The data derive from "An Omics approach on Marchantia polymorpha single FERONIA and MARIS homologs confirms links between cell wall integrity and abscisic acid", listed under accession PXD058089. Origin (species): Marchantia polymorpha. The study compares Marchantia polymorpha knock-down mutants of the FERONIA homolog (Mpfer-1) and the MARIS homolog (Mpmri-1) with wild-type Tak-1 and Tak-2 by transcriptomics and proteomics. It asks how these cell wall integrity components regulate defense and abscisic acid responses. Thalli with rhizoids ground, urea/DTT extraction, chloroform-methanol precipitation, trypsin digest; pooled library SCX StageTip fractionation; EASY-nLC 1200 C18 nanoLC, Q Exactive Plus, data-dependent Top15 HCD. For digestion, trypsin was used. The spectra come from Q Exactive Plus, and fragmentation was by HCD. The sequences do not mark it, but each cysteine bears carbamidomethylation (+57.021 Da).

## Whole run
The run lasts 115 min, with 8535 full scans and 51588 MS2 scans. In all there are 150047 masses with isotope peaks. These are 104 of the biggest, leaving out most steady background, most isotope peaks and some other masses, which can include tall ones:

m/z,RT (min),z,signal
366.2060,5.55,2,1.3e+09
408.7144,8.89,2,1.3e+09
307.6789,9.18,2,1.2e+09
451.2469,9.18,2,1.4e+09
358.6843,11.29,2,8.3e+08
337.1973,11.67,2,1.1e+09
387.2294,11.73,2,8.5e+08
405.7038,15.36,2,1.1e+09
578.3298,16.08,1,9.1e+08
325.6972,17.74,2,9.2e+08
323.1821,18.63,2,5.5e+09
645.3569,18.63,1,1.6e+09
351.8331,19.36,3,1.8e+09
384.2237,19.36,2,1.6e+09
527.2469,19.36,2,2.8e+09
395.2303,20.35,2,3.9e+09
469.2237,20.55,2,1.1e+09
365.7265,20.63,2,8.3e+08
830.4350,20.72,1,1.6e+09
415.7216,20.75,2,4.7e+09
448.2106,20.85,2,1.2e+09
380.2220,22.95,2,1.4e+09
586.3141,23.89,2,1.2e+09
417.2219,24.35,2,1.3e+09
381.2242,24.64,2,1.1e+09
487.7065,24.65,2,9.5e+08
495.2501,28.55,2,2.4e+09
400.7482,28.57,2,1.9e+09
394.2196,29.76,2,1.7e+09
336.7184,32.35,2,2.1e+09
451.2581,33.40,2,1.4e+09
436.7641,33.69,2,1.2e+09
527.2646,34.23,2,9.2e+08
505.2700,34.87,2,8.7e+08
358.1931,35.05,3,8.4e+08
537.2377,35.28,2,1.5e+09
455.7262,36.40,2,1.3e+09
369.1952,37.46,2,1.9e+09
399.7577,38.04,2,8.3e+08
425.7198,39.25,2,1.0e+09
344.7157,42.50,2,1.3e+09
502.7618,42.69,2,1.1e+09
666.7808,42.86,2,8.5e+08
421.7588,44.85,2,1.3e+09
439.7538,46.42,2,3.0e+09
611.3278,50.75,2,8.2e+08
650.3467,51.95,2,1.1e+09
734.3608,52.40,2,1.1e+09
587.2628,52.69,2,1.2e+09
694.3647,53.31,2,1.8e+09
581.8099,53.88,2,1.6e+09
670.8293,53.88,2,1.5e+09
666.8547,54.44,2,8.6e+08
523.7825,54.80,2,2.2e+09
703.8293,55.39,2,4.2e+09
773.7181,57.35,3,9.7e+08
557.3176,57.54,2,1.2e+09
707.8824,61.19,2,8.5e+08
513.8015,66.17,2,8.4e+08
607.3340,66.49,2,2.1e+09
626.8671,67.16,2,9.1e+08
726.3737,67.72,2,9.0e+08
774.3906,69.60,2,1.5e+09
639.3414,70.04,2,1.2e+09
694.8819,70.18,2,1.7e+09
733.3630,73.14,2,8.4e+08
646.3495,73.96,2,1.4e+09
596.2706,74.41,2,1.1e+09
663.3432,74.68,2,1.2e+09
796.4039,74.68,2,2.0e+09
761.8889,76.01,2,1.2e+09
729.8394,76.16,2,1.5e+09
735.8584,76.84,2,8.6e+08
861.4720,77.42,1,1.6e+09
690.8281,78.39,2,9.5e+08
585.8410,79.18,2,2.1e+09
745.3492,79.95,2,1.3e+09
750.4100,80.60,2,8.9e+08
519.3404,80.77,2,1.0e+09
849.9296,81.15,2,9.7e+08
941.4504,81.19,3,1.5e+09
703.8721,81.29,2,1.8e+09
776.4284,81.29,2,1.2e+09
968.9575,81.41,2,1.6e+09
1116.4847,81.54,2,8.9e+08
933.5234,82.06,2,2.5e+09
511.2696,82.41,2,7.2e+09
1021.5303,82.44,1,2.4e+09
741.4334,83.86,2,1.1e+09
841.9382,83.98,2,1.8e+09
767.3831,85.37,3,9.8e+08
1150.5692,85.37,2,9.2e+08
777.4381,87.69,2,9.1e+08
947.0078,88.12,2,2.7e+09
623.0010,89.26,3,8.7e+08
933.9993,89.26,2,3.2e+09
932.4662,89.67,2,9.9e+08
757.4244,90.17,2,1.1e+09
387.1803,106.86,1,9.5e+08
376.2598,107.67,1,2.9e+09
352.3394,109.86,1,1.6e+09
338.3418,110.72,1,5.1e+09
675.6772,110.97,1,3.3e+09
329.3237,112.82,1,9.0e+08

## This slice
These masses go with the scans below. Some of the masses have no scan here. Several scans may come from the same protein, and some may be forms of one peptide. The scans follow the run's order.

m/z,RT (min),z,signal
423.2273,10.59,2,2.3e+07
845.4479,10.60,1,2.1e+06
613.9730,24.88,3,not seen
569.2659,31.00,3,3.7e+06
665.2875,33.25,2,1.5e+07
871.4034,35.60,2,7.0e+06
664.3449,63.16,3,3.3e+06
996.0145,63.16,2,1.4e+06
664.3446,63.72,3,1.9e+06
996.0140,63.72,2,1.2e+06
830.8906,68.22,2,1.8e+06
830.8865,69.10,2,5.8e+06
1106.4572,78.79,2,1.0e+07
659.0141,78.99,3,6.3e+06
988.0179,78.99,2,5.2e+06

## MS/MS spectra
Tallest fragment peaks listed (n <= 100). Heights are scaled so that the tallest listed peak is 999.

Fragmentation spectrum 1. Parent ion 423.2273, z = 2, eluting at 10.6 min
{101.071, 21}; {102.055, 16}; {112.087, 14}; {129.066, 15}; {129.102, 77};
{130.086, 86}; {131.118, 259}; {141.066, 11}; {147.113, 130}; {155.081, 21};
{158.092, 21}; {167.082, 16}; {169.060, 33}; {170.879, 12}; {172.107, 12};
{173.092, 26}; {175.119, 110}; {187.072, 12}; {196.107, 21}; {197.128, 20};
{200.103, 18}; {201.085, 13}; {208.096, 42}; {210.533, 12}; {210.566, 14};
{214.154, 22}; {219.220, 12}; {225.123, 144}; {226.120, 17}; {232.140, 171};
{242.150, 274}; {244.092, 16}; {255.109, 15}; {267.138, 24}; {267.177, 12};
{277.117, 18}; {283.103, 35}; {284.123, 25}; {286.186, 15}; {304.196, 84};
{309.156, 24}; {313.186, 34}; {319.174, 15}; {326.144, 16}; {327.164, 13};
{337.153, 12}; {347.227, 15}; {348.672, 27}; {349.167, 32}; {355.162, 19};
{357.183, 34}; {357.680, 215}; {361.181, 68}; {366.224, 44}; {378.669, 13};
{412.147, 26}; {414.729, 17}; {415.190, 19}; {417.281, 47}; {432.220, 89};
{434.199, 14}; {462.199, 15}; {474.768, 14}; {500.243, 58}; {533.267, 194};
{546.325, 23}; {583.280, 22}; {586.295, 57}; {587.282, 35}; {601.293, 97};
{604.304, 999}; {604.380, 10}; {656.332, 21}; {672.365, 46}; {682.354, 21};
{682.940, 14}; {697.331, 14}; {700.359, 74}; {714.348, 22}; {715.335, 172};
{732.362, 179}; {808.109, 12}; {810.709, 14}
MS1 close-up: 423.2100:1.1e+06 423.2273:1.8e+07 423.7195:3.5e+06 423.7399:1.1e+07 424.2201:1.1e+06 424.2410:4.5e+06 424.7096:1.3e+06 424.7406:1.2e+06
Likeliest peptide: IQATAEGR - 99%
From: Arf-GAP domain-containing protein (AXG93_411s1150, A0A176VFM5)
Peak annotations: 101.071 -> immonium Q, 102.055 -> immonium E, 112.087 -> immonium R-NH3, 155.081 -> int AT-H2O, 158.092 -> y1-NH3, 169.060 -> int EG-H2O, 172.107 -> int QA-CO, 173.092 -> int AT, 175.119 -> y1, 187.072 -> int EG, 200.103 -> int QA, 201.085 -> int AE, 214.154 -> a2, 225.123 -> b2-NH3, 232.140 -> y2, 242.150 -> b2, 267.138 -> y5^2, 313.186 -> b3, 357.680 -> y7-H2O^2, 361.181 -> y3, 415.190 -> y4-NH3, 432.220 -> y4, 533.267 -> y5, 586.295 -> y6-H2O, 587.282 -> y6-NH3, 604.304 -> y6, 714.348 -> y7-H2O, 715.335 -> y7-NH3, 732.362 -> y7

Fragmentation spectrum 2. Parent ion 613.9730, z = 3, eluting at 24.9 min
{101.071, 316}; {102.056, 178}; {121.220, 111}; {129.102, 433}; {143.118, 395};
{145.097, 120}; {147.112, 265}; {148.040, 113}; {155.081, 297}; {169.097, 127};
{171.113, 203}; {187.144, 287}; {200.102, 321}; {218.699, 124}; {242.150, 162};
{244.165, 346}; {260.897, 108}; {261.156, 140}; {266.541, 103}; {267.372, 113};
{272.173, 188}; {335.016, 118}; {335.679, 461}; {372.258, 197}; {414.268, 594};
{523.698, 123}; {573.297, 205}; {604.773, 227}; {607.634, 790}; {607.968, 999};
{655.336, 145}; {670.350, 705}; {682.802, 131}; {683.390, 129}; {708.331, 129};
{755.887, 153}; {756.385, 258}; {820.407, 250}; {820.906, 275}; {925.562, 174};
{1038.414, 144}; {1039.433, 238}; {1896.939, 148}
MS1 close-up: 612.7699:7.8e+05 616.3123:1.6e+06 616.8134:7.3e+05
Likeliest peptide: QAENSSRPEGLPPSQGGK via the M+1 peak - 90%
From: Arf-GAP domain-containing protein (AXG93_411s1150, A0A176VFM5)
Peak annotations: 101.071 -> a1, 102.056 -> immonium E, 129.102 -> y1-H2O, 143.118 -> int GL-CO, 147.112 -> y1, 171.113 -> int GL, 200.102 -> b2, 261.156 -> y3, 335.679 -> y7^2, 573.297 -> y6, 607.634 -> precursor-H2O^3, 607.968 -> precursor-NH3^3, 655.336 -> y13^2, 670.350 -> y7, 755.887 -> y15^2, 756.385 -> y15^2+i, 820.407 -> y16^2, 820.906 -> y16^2+i, 1039.433 -> b10-NH3

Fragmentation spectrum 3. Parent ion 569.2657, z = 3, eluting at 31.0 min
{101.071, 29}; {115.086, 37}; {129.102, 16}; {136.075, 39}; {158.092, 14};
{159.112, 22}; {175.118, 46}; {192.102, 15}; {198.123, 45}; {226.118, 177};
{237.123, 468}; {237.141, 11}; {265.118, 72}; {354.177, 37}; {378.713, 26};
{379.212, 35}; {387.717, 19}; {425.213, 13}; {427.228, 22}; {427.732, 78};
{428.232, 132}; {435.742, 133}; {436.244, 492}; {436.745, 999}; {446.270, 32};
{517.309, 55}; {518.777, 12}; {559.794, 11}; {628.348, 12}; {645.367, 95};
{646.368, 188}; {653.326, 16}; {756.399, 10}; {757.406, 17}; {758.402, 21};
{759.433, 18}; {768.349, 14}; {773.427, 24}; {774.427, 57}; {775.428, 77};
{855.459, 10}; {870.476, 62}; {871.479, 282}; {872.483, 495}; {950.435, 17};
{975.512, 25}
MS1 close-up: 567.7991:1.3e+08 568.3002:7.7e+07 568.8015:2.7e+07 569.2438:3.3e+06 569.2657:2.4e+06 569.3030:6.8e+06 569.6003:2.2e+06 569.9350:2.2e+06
Likeliest peptide: unknown
Some peaks fit a peptide that may have been co-isolated: TYPQQAGTIR/2 at m/z 567.80, with 175.118 -> y1, 265.118 -> b2, 446.270 -> y4, 517.309 -> y5, 645.367 -> y6, 773.427 -> y7, 870.476 -> y8

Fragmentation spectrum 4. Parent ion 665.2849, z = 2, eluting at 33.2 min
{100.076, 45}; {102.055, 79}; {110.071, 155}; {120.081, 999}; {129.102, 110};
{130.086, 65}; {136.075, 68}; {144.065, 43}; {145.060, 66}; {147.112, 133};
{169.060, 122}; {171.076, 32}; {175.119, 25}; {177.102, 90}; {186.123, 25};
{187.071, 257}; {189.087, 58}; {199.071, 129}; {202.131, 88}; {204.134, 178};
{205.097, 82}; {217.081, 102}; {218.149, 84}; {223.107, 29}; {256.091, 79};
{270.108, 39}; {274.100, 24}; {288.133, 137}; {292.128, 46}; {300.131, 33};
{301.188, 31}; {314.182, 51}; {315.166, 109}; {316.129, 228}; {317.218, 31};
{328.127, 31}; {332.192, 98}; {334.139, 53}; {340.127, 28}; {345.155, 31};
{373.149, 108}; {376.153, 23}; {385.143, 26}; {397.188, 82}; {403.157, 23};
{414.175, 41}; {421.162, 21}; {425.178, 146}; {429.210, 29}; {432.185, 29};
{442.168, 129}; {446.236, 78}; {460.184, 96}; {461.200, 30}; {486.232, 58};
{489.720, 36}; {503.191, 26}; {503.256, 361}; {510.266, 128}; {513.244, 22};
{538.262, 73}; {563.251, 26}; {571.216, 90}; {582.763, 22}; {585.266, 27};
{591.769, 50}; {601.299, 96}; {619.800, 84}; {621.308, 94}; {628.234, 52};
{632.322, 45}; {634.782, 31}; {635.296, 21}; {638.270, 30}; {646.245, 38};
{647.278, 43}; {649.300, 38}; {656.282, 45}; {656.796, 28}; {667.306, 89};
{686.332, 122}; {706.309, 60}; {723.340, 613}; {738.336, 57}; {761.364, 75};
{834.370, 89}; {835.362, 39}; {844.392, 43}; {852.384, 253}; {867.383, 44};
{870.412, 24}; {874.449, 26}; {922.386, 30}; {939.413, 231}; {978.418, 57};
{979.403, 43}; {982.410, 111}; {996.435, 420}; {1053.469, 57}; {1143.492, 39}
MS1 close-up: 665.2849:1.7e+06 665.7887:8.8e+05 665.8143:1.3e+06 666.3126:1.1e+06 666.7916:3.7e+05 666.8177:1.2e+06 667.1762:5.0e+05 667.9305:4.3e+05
Likeliest peptide: EGFGSEGYGNQGK - 90%
From: Arf-GAP domain-containing protein (AXG93_411s1150, A0A176VFM5)
Peak annotations: 102.055 -> a1, 120.081 -> immonium F, 129.102 -> y1-H2O, 130.086 -> y1-NH3, 136.075 -> immonium Y, 145.060 -> int GS, 147.112 -> y1, 169.060 -> b2-H2O, 177.102 -> int GF-CO, 186.123 -> y2-H2O, 187.071 -> b2, 189.087 -> int SE-CO, 199.071 -> int SE-H2O, 204.134 -> y2, 205.097 -> int GF, 217.081 -> int SE, 256.091 -> int GSE-H2O, 274.100 -> int GSE, 292.128 -> int FGS, 300.131 -> int GNQ, 314.182 -> y3-H2O, 315.166 -> y3-NH3, 316.129 -> b3-H2O, 332.192 -> y3, 334.139 -> b3, 373.149 -> b4-H2O, 429.210 -> y4-NH3, 446.236 -> y4, 460.184 -> b5-H2O, 486.232 -> y5-NH3, 489.720 -> y10-H2O^2, 503.256 -> y5, 563.251 -> y11-H2O^2, 646.245 -> b7-H2O, 656.282 -> precursor-H2O^2, 706.309 -> y7-NH3, 723.340 -> y7, 834.370 -> y8-H2O, 835.362 -> y8-NH3, 852.384 -> y8, 922.386 -> y9-NH3, 939.413 -> y9, 978.418 -> y10-H2O, 979.403 -> y10-NH3, 996.435 -> y10

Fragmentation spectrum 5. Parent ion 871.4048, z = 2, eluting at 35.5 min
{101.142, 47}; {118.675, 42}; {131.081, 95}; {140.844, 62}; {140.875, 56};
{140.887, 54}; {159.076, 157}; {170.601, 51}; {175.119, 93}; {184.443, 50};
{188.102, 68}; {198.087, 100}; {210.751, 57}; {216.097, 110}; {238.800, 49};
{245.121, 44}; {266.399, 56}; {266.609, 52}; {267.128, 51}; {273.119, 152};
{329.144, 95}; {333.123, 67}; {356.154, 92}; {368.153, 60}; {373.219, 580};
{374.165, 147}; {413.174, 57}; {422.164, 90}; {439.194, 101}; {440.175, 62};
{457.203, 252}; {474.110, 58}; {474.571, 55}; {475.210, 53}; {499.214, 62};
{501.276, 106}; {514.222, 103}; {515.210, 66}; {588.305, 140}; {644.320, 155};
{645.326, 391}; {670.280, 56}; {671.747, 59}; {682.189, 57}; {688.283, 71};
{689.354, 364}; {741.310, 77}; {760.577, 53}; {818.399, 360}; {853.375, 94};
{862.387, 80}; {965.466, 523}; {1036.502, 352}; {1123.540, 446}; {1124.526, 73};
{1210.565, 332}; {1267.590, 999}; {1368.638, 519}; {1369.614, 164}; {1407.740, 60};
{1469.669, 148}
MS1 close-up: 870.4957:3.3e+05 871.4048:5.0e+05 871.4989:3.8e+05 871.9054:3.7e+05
Likeliest peptide: SANTTGSSAFETSQPTR - 99%
From: Arf-GAP domain-containing protein (AXG93_411s1150, A0A176VFM5)
Peak annotations: 131.081 -> a2, 159.076 -> b2, 175.119 -> y1, 188.102 -> int NT-CO, 198.087 -> int NT-H2O, 216.097 -> int NT, 245.121 -> a3, 273.119 -> b3, 356.154 -> b4-H2O, 373.219 -> y3, 374.165 -> b4, 457.203 -> b5-H2O, 475.210 -> b5, 501.276 -> y4, 514.222 -> b6-H2O, 515.210 -> b6-NH3, 588.305 -> y5, 688.283 -> b8-H2O, 689.354 -> y6, 818.399 -> y7, 862.387 -> precursor-H2O^2, 965.466 -> y8, 1036.502 -> y9, 1123.540 -> y10, 1210.565 -> y11, 1267.590 -> y12, 1368.638 -> y13, 1469.669 -> y14

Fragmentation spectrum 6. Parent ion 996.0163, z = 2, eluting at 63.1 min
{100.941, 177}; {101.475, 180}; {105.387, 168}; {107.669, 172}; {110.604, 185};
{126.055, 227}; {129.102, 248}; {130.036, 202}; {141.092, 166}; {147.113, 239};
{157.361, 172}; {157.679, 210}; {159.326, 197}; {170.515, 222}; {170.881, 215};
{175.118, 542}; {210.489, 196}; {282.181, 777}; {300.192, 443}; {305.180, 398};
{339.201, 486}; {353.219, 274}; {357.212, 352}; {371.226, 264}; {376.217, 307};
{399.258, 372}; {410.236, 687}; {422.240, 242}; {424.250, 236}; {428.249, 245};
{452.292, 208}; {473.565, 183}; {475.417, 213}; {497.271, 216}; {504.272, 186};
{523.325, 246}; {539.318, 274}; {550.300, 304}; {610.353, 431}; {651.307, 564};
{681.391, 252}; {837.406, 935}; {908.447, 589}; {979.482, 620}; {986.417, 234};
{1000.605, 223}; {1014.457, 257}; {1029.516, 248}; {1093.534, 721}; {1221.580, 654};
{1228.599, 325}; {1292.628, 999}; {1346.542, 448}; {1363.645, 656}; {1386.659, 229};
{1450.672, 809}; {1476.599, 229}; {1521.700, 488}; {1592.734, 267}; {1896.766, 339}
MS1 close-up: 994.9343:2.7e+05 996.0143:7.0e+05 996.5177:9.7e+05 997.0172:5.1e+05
Likeliest peptide: LSVVAASAAQNAASVM[+15.9949]QAGTK - 99%
From: Arf-GAP domain-containing protein (AXG93_411s1150, A0A176VFM5)
Peak annotations: 129.102 -> y1-H2O, 147.113 -> y1, 282.181 -> b3-H2O, 300.192 -> b3, 305.180 -> y3, 357.212 -> int SVVA, 376.217 -> y4, 399.258 -> b4, 452.292 -> b5-H2O, 504.272 -> y5, 523.325 -> b6-H2O, 610.353 -> b7-H2O, 651.307 -> y6, 681.391 -> b8-H2O, 837.406 -> y8, 908.447 -> y9, 979.482 -> y10, 1093.534 -> y11, 1221.580 -> y12, 1292.628 -> y13, 1363.645 -> y14, 1450.672 -> y15, 1521.700 -> y16, 1592.734 -> y17

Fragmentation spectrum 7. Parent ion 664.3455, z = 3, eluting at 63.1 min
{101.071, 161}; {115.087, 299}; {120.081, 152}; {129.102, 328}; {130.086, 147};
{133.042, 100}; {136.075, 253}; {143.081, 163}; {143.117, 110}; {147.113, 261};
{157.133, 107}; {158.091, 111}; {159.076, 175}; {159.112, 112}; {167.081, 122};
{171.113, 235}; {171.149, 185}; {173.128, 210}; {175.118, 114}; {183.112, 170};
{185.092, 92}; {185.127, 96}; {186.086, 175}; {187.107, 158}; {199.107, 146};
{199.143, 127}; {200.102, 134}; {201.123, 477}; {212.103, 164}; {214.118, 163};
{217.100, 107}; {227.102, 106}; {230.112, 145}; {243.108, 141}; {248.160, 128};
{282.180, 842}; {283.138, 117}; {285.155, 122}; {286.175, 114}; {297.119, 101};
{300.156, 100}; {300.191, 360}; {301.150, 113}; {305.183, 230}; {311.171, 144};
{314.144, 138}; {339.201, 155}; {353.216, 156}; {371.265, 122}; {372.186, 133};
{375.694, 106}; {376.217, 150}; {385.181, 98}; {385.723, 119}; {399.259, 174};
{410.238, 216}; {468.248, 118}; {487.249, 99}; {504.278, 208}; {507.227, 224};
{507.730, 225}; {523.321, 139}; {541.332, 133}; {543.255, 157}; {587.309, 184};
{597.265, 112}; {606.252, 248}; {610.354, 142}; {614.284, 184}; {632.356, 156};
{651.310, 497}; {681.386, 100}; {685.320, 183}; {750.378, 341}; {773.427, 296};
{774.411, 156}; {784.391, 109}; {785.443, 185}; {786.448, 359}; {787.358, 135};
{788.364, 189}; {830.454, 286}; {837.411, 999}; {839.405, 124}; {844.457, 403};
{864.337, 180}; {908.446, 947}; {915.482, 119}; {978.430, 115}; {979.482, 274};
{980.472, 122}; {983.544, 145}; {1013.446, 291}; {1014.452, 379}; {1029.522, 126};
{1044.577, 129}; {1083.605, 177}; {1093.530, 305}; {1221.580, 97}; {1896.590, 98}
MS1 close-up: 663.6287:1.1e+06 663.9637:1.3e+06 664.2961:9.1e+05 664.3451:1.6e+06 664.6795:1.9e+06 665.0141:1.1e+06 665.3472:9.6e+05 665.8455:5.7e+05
The same neutral mass as scan 6, at another charge and at about the same time. Shared peaks include that scan's y4, y5, y6, y8, y9, y10, y11 and y12.
Likeliest peptide: LSVVAASAAQNAASVM[+15.9949]QAGTK - 99%
From: Arf-GAP domain-containing protein (AXG93_411s1150, A0A176VFM5)
Peak annotations: 101.071 -> immonium Q, 129.102 -> y1-H2O, 130.086 -> y1-NH3, 147.113 -> y1, 173.128 -> a2, 183.112 -> b2-H2O, 201.123 -> b2, 212.103 -> int AAS-H2O, 230.112 -> int AAS, 248.160 -> y2, 282.180 -> b3-H2O, 286.175 -> int SVV, 300.191 -> b3, 301.150 -> int AASA, 305.183 -> y3, 314.144 -> int AQN, 371.265 -> a4, 375.694 -> y7^2, 376.217 -> y4, 385.181 -> int AAQN, 399.259 -> b4, 487.249 -> y5-NH3, 504.278 -> y5, 523.321 -> b6-H2O, 541.332 -> b6, 587.309 -> y6-CH4SO, 610.354 -> b7-H2O, 651.310 -> y6, 681.386 -> b8-H2O, 750.378 -> y7, 788.364 -> y17-NH3^2, 837.411 -> y8, 908.446 -> y9, 915.482 -> y10-CH4SO, 979.482 -> y10, 1029.522 -> y11-CH4SO, 1093.530 -> y11, 1221.580 -> y12

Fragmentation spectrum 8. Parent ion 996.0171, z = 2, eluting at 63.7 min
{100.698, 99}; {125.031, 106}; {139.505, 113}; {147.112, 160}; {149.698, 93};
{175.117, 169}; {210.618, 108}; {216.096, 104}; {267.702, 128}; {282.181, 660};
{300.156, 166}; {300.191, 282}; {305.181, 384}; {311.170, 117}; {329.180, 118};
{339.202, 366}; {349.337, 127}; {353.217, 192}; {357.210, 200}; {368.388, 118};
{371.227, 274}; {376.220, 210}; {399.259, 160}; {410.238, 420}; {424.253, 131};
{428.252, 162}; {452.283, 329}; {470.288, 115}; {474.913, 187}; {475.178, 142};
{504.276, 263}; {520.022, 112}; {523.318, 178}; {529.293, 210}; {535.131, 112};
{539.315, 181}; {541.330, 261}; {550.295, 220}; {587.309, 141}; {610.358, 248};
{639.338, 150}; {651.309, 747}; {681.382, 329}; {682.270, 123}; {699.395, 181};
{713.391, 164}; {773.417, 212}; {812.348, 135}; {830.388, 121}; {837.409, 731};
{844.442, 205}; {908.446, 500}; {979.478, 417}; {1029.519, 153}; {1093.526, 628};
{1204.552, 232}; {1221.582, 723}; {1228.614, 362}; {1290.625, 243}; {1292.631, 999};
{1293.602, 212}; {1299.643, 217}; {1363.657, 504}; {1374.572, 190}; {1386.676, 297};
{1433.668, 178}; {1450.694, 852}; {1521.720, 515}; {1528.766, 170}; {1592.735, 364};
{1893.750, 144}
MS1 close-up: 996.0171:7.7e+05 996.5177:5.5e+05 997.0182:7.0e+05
The same precursor as scan 6. Shared peaks include scan 6's y9, y10, y11, y12, y13, y14, y15 and y16.
Likeliest peptide: LSVVAASAAQNAASVM[+15.9949]QAGTK - 99%
From: Arf-GAP domain-containing protein (AXG93_411s1150, A0A176VFM5)
Peak annotations: 147.112 -> y1, 282.181 -> b3-H2O, 300.191 -> b3, 305.181 -> y3, 329.180 -> int VAAS, 357.210 -> int SVVA, 376.220 -> y4, 399.259 -> b4, 452.283 -> b5-H2O, 470.288 -> b5, 504.276 -> y5, 523.318 -> b6-H2O, 541.330 -> b6, 587.309 -> y6-CH4SO, 610.358 -> b7-H2O, 651.309 -> y6, 681.382 -> b8-H2O, 699.395 -> b8, 773.417 -> y8-CH4SO, 837.409 -> y8, 844.442 -> y9-CH4SO, 908.446 -> y9, 979.478 -> y10, 1093.526 -> y11, 1204.552 -> y12-NH3, 1221.582 -> y12, 1228.614 -> y13-CH4SO, 1292.631 -> y13, 1363.657 -> y14, 1433.668 -> y15-NH3, 1450.694 -> y15, 1521.720 -> y16, 1528.766 -> y17-CH4SO

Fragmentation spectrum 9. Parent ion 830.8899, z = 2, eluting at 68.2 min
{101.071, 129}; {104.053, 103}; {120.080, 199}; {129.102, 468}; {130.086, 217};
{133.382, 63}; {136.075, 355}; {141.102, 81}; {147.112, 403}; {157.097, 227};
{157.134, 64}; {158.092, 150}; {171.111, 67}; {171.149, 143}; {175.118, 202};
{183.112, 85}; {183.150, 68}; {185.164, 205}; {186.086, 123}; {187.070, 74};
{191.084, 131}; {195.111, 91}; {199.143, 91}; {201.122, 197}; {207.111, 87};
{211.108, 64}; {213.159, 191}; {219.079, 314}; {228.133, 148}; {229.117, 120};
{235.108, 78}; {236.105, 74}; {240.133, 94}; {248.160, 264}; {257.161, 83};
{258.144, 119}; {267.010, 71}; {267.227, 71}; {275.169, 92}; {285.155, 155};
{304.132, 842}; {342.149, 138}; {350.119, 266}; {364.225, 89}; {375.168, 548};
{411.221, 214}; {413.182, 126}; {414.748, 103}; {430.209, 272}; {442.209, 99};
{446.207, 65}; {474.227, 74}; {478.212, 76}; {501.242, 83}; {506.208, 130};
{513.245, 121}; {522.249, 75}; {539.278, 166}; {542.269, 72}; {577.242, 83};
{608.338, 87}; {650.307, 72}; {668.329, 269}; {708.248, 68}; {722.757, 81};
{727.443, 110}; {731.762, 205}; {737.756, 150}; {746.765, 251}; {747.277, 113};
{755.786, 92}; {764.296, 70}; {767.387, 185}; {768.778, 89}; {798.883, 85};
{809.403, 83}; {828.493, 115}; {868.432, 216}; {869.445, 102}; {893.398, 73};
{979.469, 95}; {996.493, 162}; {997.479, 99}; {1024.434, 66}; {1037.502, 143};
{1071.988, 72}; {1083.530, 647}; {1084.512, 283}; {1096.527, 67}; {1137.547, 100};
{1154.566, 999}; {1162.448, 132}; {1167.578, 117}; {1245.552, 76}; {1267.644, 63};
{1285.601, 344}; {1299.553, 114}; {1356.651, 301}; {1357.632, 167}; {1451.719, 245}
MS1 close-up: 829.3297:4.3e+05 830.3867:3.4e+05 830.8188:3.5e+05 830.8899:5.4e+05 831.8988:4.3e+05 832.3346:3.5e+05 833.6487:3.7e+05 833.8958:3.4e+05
Likeliest peptide: GVM[+15.9949]AMASQTVEQYTK via the M+1 peak - 99%
From: Arf-GAP domain-containing protein (AXG93_411s1150, A0A176VFM5)
Peak annotations: 101.071 -> immonium Q, 104.053 -> immonium M, 129.102 -> a2, 130.086 -> y1-NH3, 136.075 -> immonium Y, 147.112 -> y1, 157.097 -> b2, 183.112 -> int TV-H2O, 191.084 -> int M[+15.9949]A-CO, 201.122 -> int TV, 211.108 -> int VE-H2O, 219.079 -> int M[+15.9949]A, 229.117 -> int VE, 240.133 -> b3-CH4SO, 248.160 -> y2, 304.132 -> b3, 350.119 -> int M[+15.9949]AM, 375.168 -> b4, 411.221 -> y3, 442.209 -> b5-CH4SO, 478.212 -> a5, 506.208 -> b5, 513.245 -> b6-CH4SO, 522.249 -> y4-NH3, 539.278 -> y4, 542.269 -> y9^2, 577.242 -> b6, 650.307 -> y5-H2O, 668.329 -> y5, 767.387 -> y6, 868.432 -> y7, 893.398 -> b9, 979.469 -> y8-NH3, 996.493 -> y8, 1083.530 -> y9, 1137.547 -> y10-NH3, 1154.566 -> y10, 1285.601 -> y11, 1356.651 -> y12

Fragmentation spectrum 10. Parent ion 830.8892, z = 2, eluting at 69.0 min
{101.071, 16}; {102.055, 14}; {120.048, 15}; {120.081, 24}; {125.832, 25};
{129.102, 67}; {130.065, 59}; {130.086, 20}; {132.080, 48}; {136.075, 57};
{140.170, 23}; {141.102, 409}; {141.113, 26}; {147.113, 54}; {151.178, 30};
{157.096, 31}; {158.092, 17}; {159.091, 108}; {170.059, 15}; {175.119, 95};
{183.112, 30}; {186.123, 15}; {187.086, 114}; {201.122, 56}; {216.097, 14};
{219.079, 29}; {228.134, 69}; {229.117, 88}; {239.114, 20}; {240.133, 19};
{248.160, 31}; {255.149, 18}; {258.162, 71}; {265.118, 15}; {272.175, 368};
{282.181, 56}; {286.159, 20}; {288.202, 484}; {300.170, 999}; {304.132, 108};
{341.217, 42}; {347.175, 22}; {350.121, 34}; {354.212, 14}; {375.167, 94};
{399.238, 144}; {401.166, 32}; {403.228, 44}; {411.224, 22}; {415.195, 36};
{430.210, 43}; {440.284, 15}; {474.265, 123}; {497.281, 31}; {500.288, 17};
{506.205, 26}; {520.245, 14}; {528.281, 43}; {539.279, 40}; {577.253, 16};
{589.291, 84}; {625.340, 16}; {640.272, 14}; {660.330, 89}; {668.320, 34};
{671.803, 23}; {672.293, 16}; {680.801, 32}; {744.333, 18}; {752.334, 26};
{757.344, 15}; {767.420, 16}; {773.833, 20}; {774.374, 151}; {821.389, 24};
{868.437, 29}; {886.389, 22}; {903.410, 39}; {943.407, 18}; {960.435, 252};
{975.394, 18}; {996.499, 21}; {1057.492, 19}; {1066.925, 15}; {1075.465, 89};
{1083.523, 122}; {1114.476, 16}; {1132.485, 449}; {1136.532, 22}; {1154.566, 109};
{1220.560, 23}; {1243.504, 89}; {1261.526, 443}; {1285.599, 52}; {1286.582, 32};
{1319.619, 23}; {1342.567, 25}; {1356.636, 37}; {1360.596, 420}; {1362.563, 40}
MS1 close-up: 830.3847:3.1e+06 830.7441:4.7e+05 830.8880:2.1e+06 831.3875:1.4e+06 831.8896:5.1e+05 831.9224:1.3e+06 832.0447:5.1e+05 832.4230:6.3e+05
Likeliest peptide: GVM[+15.9949]AMASQTVEQYTK via the M+1 peak - 90%
From: Arf-GAP domain-containing protein (AXG93_411s1150, A0A176VFM5)
Peak annotations: 101.071 -> immonium Q, 102.055 -> immonium E, 129.102 -> a2, 130.086 -> y1-NH3, 136.075 -> immonium Y, 147.113 -> y1, 157.096 -> b2, 240.133 -> b3-CH4SO, 248.160 -> y2, 304.132 -> b3, 347.175 -> a4, 375.167 -> b4, 411.224 -> y3, 506.205 -> b5, 539.279 -> y4, 577.253 -> b6, 668.320 -> y5, 752.334 -> y13^2, 821.389 -> precursor-H2O^2, 868.437 -> y7, 996.499 -> y8, 1057.492 -> b11-CH4SO, 1083.523 -> y9, 1136.532 -> y10-H2O, 1154.566 -> y10, 1285.599 -> y11, 1356.636 -> y12

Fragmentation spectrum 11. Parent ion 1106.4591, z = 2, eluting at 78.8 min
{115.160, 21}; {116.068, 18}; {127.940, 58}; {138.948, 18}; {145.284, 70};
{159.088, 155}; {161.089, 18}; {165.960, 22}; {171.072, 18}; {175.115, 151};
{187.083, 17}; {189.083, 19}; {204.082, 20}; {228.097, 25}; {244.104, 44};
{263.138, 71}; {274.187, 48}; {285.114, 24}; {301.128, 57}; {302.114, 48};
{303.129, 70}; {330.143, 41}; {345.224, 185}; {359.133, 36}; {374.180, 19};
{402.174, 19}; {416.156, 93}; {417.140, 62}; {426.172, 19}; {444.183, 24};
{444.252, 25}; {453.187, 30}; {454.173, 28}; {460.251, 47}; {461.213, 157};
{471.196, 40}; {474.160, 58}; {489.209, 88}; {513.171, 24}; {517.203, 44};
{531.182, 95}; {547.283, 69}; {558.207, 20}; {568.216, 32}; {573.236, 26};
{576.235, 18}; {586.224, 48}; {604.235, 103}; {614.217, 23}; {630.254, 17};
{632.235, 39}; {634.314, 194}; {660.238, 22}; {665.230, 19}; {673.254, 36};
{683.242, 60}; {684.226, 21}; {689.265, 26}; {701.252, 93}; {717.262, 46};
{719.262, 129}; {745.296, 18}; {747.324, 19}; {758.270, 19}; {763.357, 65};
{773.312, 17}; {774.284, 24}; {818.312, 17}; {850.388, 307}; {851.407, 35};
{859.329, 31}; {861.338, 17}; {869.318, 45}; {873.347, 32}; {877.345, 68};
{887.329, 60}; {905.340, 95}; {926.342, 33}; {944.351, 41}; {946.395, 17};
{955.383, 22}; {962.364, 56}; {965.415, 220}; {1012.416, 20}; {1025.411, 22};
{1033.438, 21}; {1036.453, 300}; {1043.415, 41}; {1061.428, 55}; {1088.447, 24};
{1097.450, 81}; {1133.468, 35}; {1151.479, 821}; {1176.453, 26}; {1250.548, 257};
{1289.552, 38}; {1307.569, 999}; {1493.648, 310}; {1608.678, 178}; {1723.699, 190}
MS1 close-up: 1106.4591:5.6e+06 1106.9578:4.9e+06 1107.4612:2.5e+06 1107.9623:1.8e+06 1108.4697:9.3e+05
Likeliest peptide: STGGWDDWGVDADSESSDAVR - 99%
From: Arf-GAP domain-containing protein (AXG93_411s1150, A0A176VFM5)
Peak annotations: 228.097 -> b3-H2O, 274.187 -> y2, 301.128 -> int GGW, 302.114 -> int WD, 303.129 -> b4, 345.224 -> y3, 359.133 -> int GWD, 402.174 -> int TGGW, 416.156 -> int GGWD, 417.140 -> int WDD, 460.251 -> y4, 461.213 -> a5, 471.196 -> b5-H2O, 474.160 -> int GWDD, 489.209 -> b5, 547.283 -> y5, 586.224 -> b6-H2O, 604.235 -> b6, 634.314 -> y6, 701.252 -> b7-H2O, 719.262 -> b7, 747.324 -> y14^2, 763.357 -> y7, 850.388 -> y8, 877.345 -> a8, 887.329 -> b8-H2O, 905.340 -> b8, 944.351 -> b9-H2O, 946.395 -> y17-H2O^2, 962.364 -> b9, 965.415 -> y9, 1012.416 -> y19^2, 1033.438 -> a10, 1036.453 -> y10, 1043.415 -> b10-H2O, 1061.428 -> b10, 1097.450 -> precursor-H2O^2, 1133.468 -> y11-H2O, 1151.479 -> y11, 1176.453 -> b11, 1250.548 -> y12, 1289.552 -> y13-H2O, 1307.569 -> y13, 1493.648 -> y14, 1608.678 -> y15, 1723.699 -> y16

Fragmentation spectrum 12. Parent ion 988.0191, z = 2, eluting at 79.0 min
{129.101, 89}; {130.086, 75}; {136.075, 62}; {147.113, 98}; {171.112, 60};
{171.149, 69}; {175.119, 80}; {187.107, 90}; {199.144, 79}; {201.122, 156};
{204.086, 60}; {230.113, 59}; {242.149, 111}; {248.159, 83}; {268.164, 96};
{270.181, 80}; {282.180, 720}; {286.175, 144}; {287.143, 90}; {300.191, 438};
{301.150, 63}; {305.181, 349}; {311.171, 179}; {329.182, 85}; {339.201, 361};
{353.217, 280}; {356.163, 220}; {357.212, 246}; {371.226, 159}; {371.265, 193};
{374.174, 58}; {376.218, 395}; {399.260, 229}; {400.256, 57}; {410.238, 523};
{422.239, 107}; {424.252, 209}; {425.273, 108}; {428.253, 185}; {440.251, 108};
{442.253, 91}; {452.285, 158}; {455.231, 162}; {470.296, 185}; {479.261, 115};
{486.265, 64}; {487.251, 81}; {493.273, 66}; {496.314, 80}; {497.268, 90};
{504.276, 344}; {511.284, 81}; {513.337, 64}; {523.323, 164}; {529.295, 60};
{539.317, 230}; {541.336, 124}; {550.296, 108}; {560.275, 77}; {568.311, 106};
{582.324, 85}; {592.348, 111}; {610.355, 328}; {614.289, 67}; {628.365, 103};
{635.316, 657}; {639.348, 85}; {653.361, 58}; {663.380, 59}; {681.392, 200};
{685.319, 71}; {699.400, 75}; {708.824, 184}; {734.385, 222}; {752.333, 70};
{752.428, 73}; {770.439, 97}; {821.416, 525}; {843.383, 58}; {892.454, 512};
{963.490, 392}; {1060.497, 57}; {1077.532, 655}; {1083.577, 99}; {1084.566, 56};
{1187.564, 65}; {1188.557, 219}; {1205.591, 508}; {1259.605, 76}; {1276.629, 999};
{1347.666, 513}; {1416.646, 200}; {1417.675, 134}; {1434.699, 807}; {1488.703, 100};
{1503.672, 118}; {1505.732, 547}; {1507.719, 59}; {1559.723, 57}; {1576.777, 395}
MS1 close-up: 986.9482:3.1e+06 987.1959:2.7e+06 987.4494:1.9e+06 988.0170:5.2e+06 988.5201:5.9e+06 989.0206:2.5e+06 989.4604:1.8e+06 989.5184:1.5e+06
Relative to scan 7, this peptide measures about 15.99 Da lighter. The peaks in common include that scan's b3, b4, b6, y1, y2, y3, y4 and y5. Shifted by that mass: scan 7's y6 to 635.316, y7 to 734.385, y8 to 821.416, y9 to 892.454, y10 to 963.490.
Likeliest peptide: LSVVAASAAQNAASVMQAGTK - 99%
From: Arf-GAP domain-containing protein (AXG93_411s1150, A0A176VFM5)
Peak annotations: 129.101 -> y1-H2O, 130.086 -> y1-NH3, 147.113 -> y1, 171.112 -> int VA, 171.149 -> int VV-CO, 187.107 -> int SV, 199.144 -> int VV, 201.122 -> b2, 230.113 -> int AAS, 242.149 -> int VAA, 248.159 -> y2, 268.164 -> int SVV-H2O, 270.181 -> int VVA, 282.180 -> b3-H2O, 286.175 -> int SVV, 300.191 -> b3, 301.150 -> int AASA, 305.181 -> y3, 329.182 -> int VAAS, 357.212 -> int SVVA, 371.265 -> a4, 376.218 -> y4, 399.260 -> b4, 452.285 -> b5-H2O, 470.296 -> b5, 486.265 -> y5-H2O, 487.251 -> y5-NH3, 504.276 -> y5, 513.337 -> a6, 523.323 -> b6-H2O, 541.336 -> b6, 610.355 -> b7-H2O, 628.365 -> b7, 635.316 -> y6, 681.392 -> b8-H2O, 699.400 -> b8, 734.385 -> y7, 752.428 -> b9-H2O, 770.439 -> b9, 821.416 -> y8, 892.454 -> y9, 963.490 -> y10, 1060.497 -> y11-NH3, 1077.532 -> y11, 1083.577 -> b12, 1188.557 -> y12-NH3, 1205.591 -> y12, 1259.605 -> y13-NH3, 1276.629 -> y13, 1347.666 -> y14, 1417.675 -> y15-NH3, 1434.699 -> y15, 1488.703 -> y16-NH3, 1505.732 -> y16, 1576.777 -> y17

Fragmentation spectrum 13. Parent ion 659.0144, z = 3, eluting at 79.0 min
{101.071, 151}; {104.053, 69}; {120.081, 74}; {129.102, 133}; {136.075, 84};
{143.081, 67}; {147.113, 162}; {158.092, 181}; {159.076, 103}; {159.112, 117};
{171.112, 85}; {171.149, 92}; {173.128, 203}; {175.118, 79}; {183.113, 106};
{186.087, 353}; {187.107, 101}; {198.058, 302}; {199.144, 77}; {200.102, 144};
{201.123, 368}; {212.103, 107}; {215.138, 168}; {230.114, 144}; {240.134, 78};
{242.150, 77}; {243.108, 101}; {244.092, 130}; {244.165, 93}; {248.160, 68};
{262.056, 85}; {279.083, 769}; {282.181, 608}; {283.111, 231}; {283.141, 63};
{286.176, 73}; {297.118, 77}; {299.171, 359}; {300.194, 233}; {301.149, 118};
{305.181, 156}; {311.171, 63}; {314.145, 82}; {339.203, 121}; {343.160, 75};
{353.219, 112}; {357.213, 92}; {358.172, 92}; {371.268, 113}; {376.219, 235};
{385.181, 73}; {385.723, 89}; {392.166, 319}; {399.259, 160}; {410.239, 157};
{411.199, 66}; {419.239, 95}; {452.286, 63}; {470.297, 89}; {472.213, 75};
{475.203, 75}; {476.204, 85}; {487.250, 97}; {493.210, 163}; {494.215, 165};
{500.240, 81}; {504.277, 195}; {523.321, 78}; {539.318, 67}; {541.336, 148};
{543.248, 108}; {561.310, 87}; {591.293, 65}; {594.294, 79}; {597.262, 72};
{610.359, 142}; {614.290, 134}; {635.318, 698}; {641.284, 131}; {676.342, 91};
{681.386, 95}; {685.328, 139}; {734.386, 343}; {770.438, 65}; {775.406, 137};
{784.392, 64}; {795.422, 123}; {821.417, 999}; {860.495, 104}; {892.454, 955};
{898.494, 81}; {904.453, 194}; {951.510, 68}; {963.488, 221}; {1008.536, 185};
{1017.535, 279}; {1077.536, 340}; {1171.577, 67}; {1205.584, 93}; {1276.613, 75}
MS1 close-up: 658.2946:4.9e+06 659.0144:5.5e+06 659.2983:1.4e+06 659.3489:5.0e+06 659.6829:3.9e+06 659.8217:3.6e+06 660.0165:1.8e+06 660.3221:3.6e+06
Same neutral mass as scan 12, in a different charge state and at about the same time. Shared peaks include scan 12's y5, y6, y7, y8, y9, y10, y11 and y12.
Likeliest peptide: LSVVAASAAQNAASVMQAGTK - 99%
From: Arf-GAP domain-containing protein (AXG93_411s1150, A0A176VFM5)
Peak annotations: 101.071 -> immonium Q, 104.053 -> immonium M, 129.102 -> y1-H2O, 143.081 -> int AA, 147.113 -> y1, 158.092 -> int NA-CO, 159.076 -> int AS, 159.112 -> int SV-CO, 171.112 -> int VA, 171.149 -> int VV-CO, 173.128 -> a2, 183.113 -> b2-H2O, 186.087 -> int NA, 187.107 -> int SV, 199.144 -> int VV, 200.102 -> int AQ, 201.123 -> b2, 212.103 -> int AAS-H2O, 230.114 -> int AAS, 242.150 -> int VAA, 243.108 -> int QN, 248.160 -> y2, 282.181 -> b3-H2O, 286.176 -> int SVV, 300.194 -> b3, 301.149 -> int AASA, 305.181 -> y3, 314.145 -> int AQN, 357.213 -> int SVVA, 358.172 -> int SAAQ, 376.219 -> y4, 385.181 -> int AAQN, 399.259 -> b4, 452.286 -> b5-H2O, 470.297 -> b5, 487.250 -> y5-NH3, 504.277 -> y5, 523.321 -> b6-H2O, 541.336 -> b6, 594.294 -> y12-H2O^2, 610.359 -> b7-H2O, 635.318 -> y6, 681.386 -> b8-H2O, 734.386 -> y7, 770.438 -> b9, 821.417 -> y8, 892.454 -> y9, 898.494 -> b10, 963.488 -> y10, 1077.536 -> y11, 1205.584 -> y12

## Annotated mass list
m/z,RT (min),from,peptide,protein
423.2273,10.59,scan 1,IQATAEGR,Arf-GAP domain-containing protein (A0A176VFM5)
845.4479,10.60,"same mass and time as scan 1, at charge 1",IQATAEGR,Arf-GAP domain-containing protein (A0A176VFM5)
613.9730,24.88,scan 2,QAENSSRPEGLPPSQGGK via the M+1 peak,Arf-GAP domain-containing protein (A0A176VFM5)
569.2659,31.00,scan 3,unknown,-
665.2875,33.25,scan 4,EGFGSEGYGNQGK,Arf-GAP domain-containing protein (A0A176VFM5)
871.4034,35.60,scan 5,SANTTGSSAFETSQPTR,Arf-GAP domain-containing protein (A0A176VFM5)
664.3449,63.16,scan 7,LSVVAASAAQNAASVM[+15.9949]QAGTK,Arf-GAP domain-containing protein (A0A176VFM5)
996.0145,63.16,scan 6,LSVVAASAAQNAASVM[+15.9949]QAGTK,Arf-GAP domain-containing protein (A0A176VFM5)
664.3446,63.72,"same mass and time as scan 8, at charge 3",LSVVAASAAQNAASVM[+15.9949]QAGTK,Arf-GAP domain-containing protein (A0A176VFM5)
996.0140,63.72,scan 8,LSVVAASAAQNAASVM[+15.9949]QAGTK,Arf-GAP domain-containing protein (A0A176VFM5)
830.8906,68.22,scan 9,GVM[+15.9949]AMASQTVEQYTK via the M+1 peak,Arf-GAP domain-containing protein (A0A176VFM5)
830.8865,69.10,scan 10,GVM[+15.9949]AMASQTVEQYTK via the M+1 peak,Arf-GAP domain-containing protein (A0A176VFM5)
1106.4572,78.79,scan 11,STGGWDDWGVDADSESSDAVR,Arf-GAP domain-containing protein (A0A176VFM5)
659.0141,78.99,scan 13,LSVVAASAAQNAASVMQAGTK,Arf-GAP domain-containing protein (A0A176VFM5)
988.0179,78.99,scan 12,LSVVAASAAQNAASVMQAGTK,Arf-GAP domain-containing protein (A0A176VFM5)

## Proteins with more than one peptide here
- Scans 1, 2, 4, 5, 6, 7, 8, 9, 10, 11, 12 and 13: 7 peptides of Arf-GAP domain-containing protein (AXG93_411s1150, A0A176VFM5). These scans cover residues 114-121, 153-186, 232-249, 288-308, 347-361 and 433-449 of its 522 residues.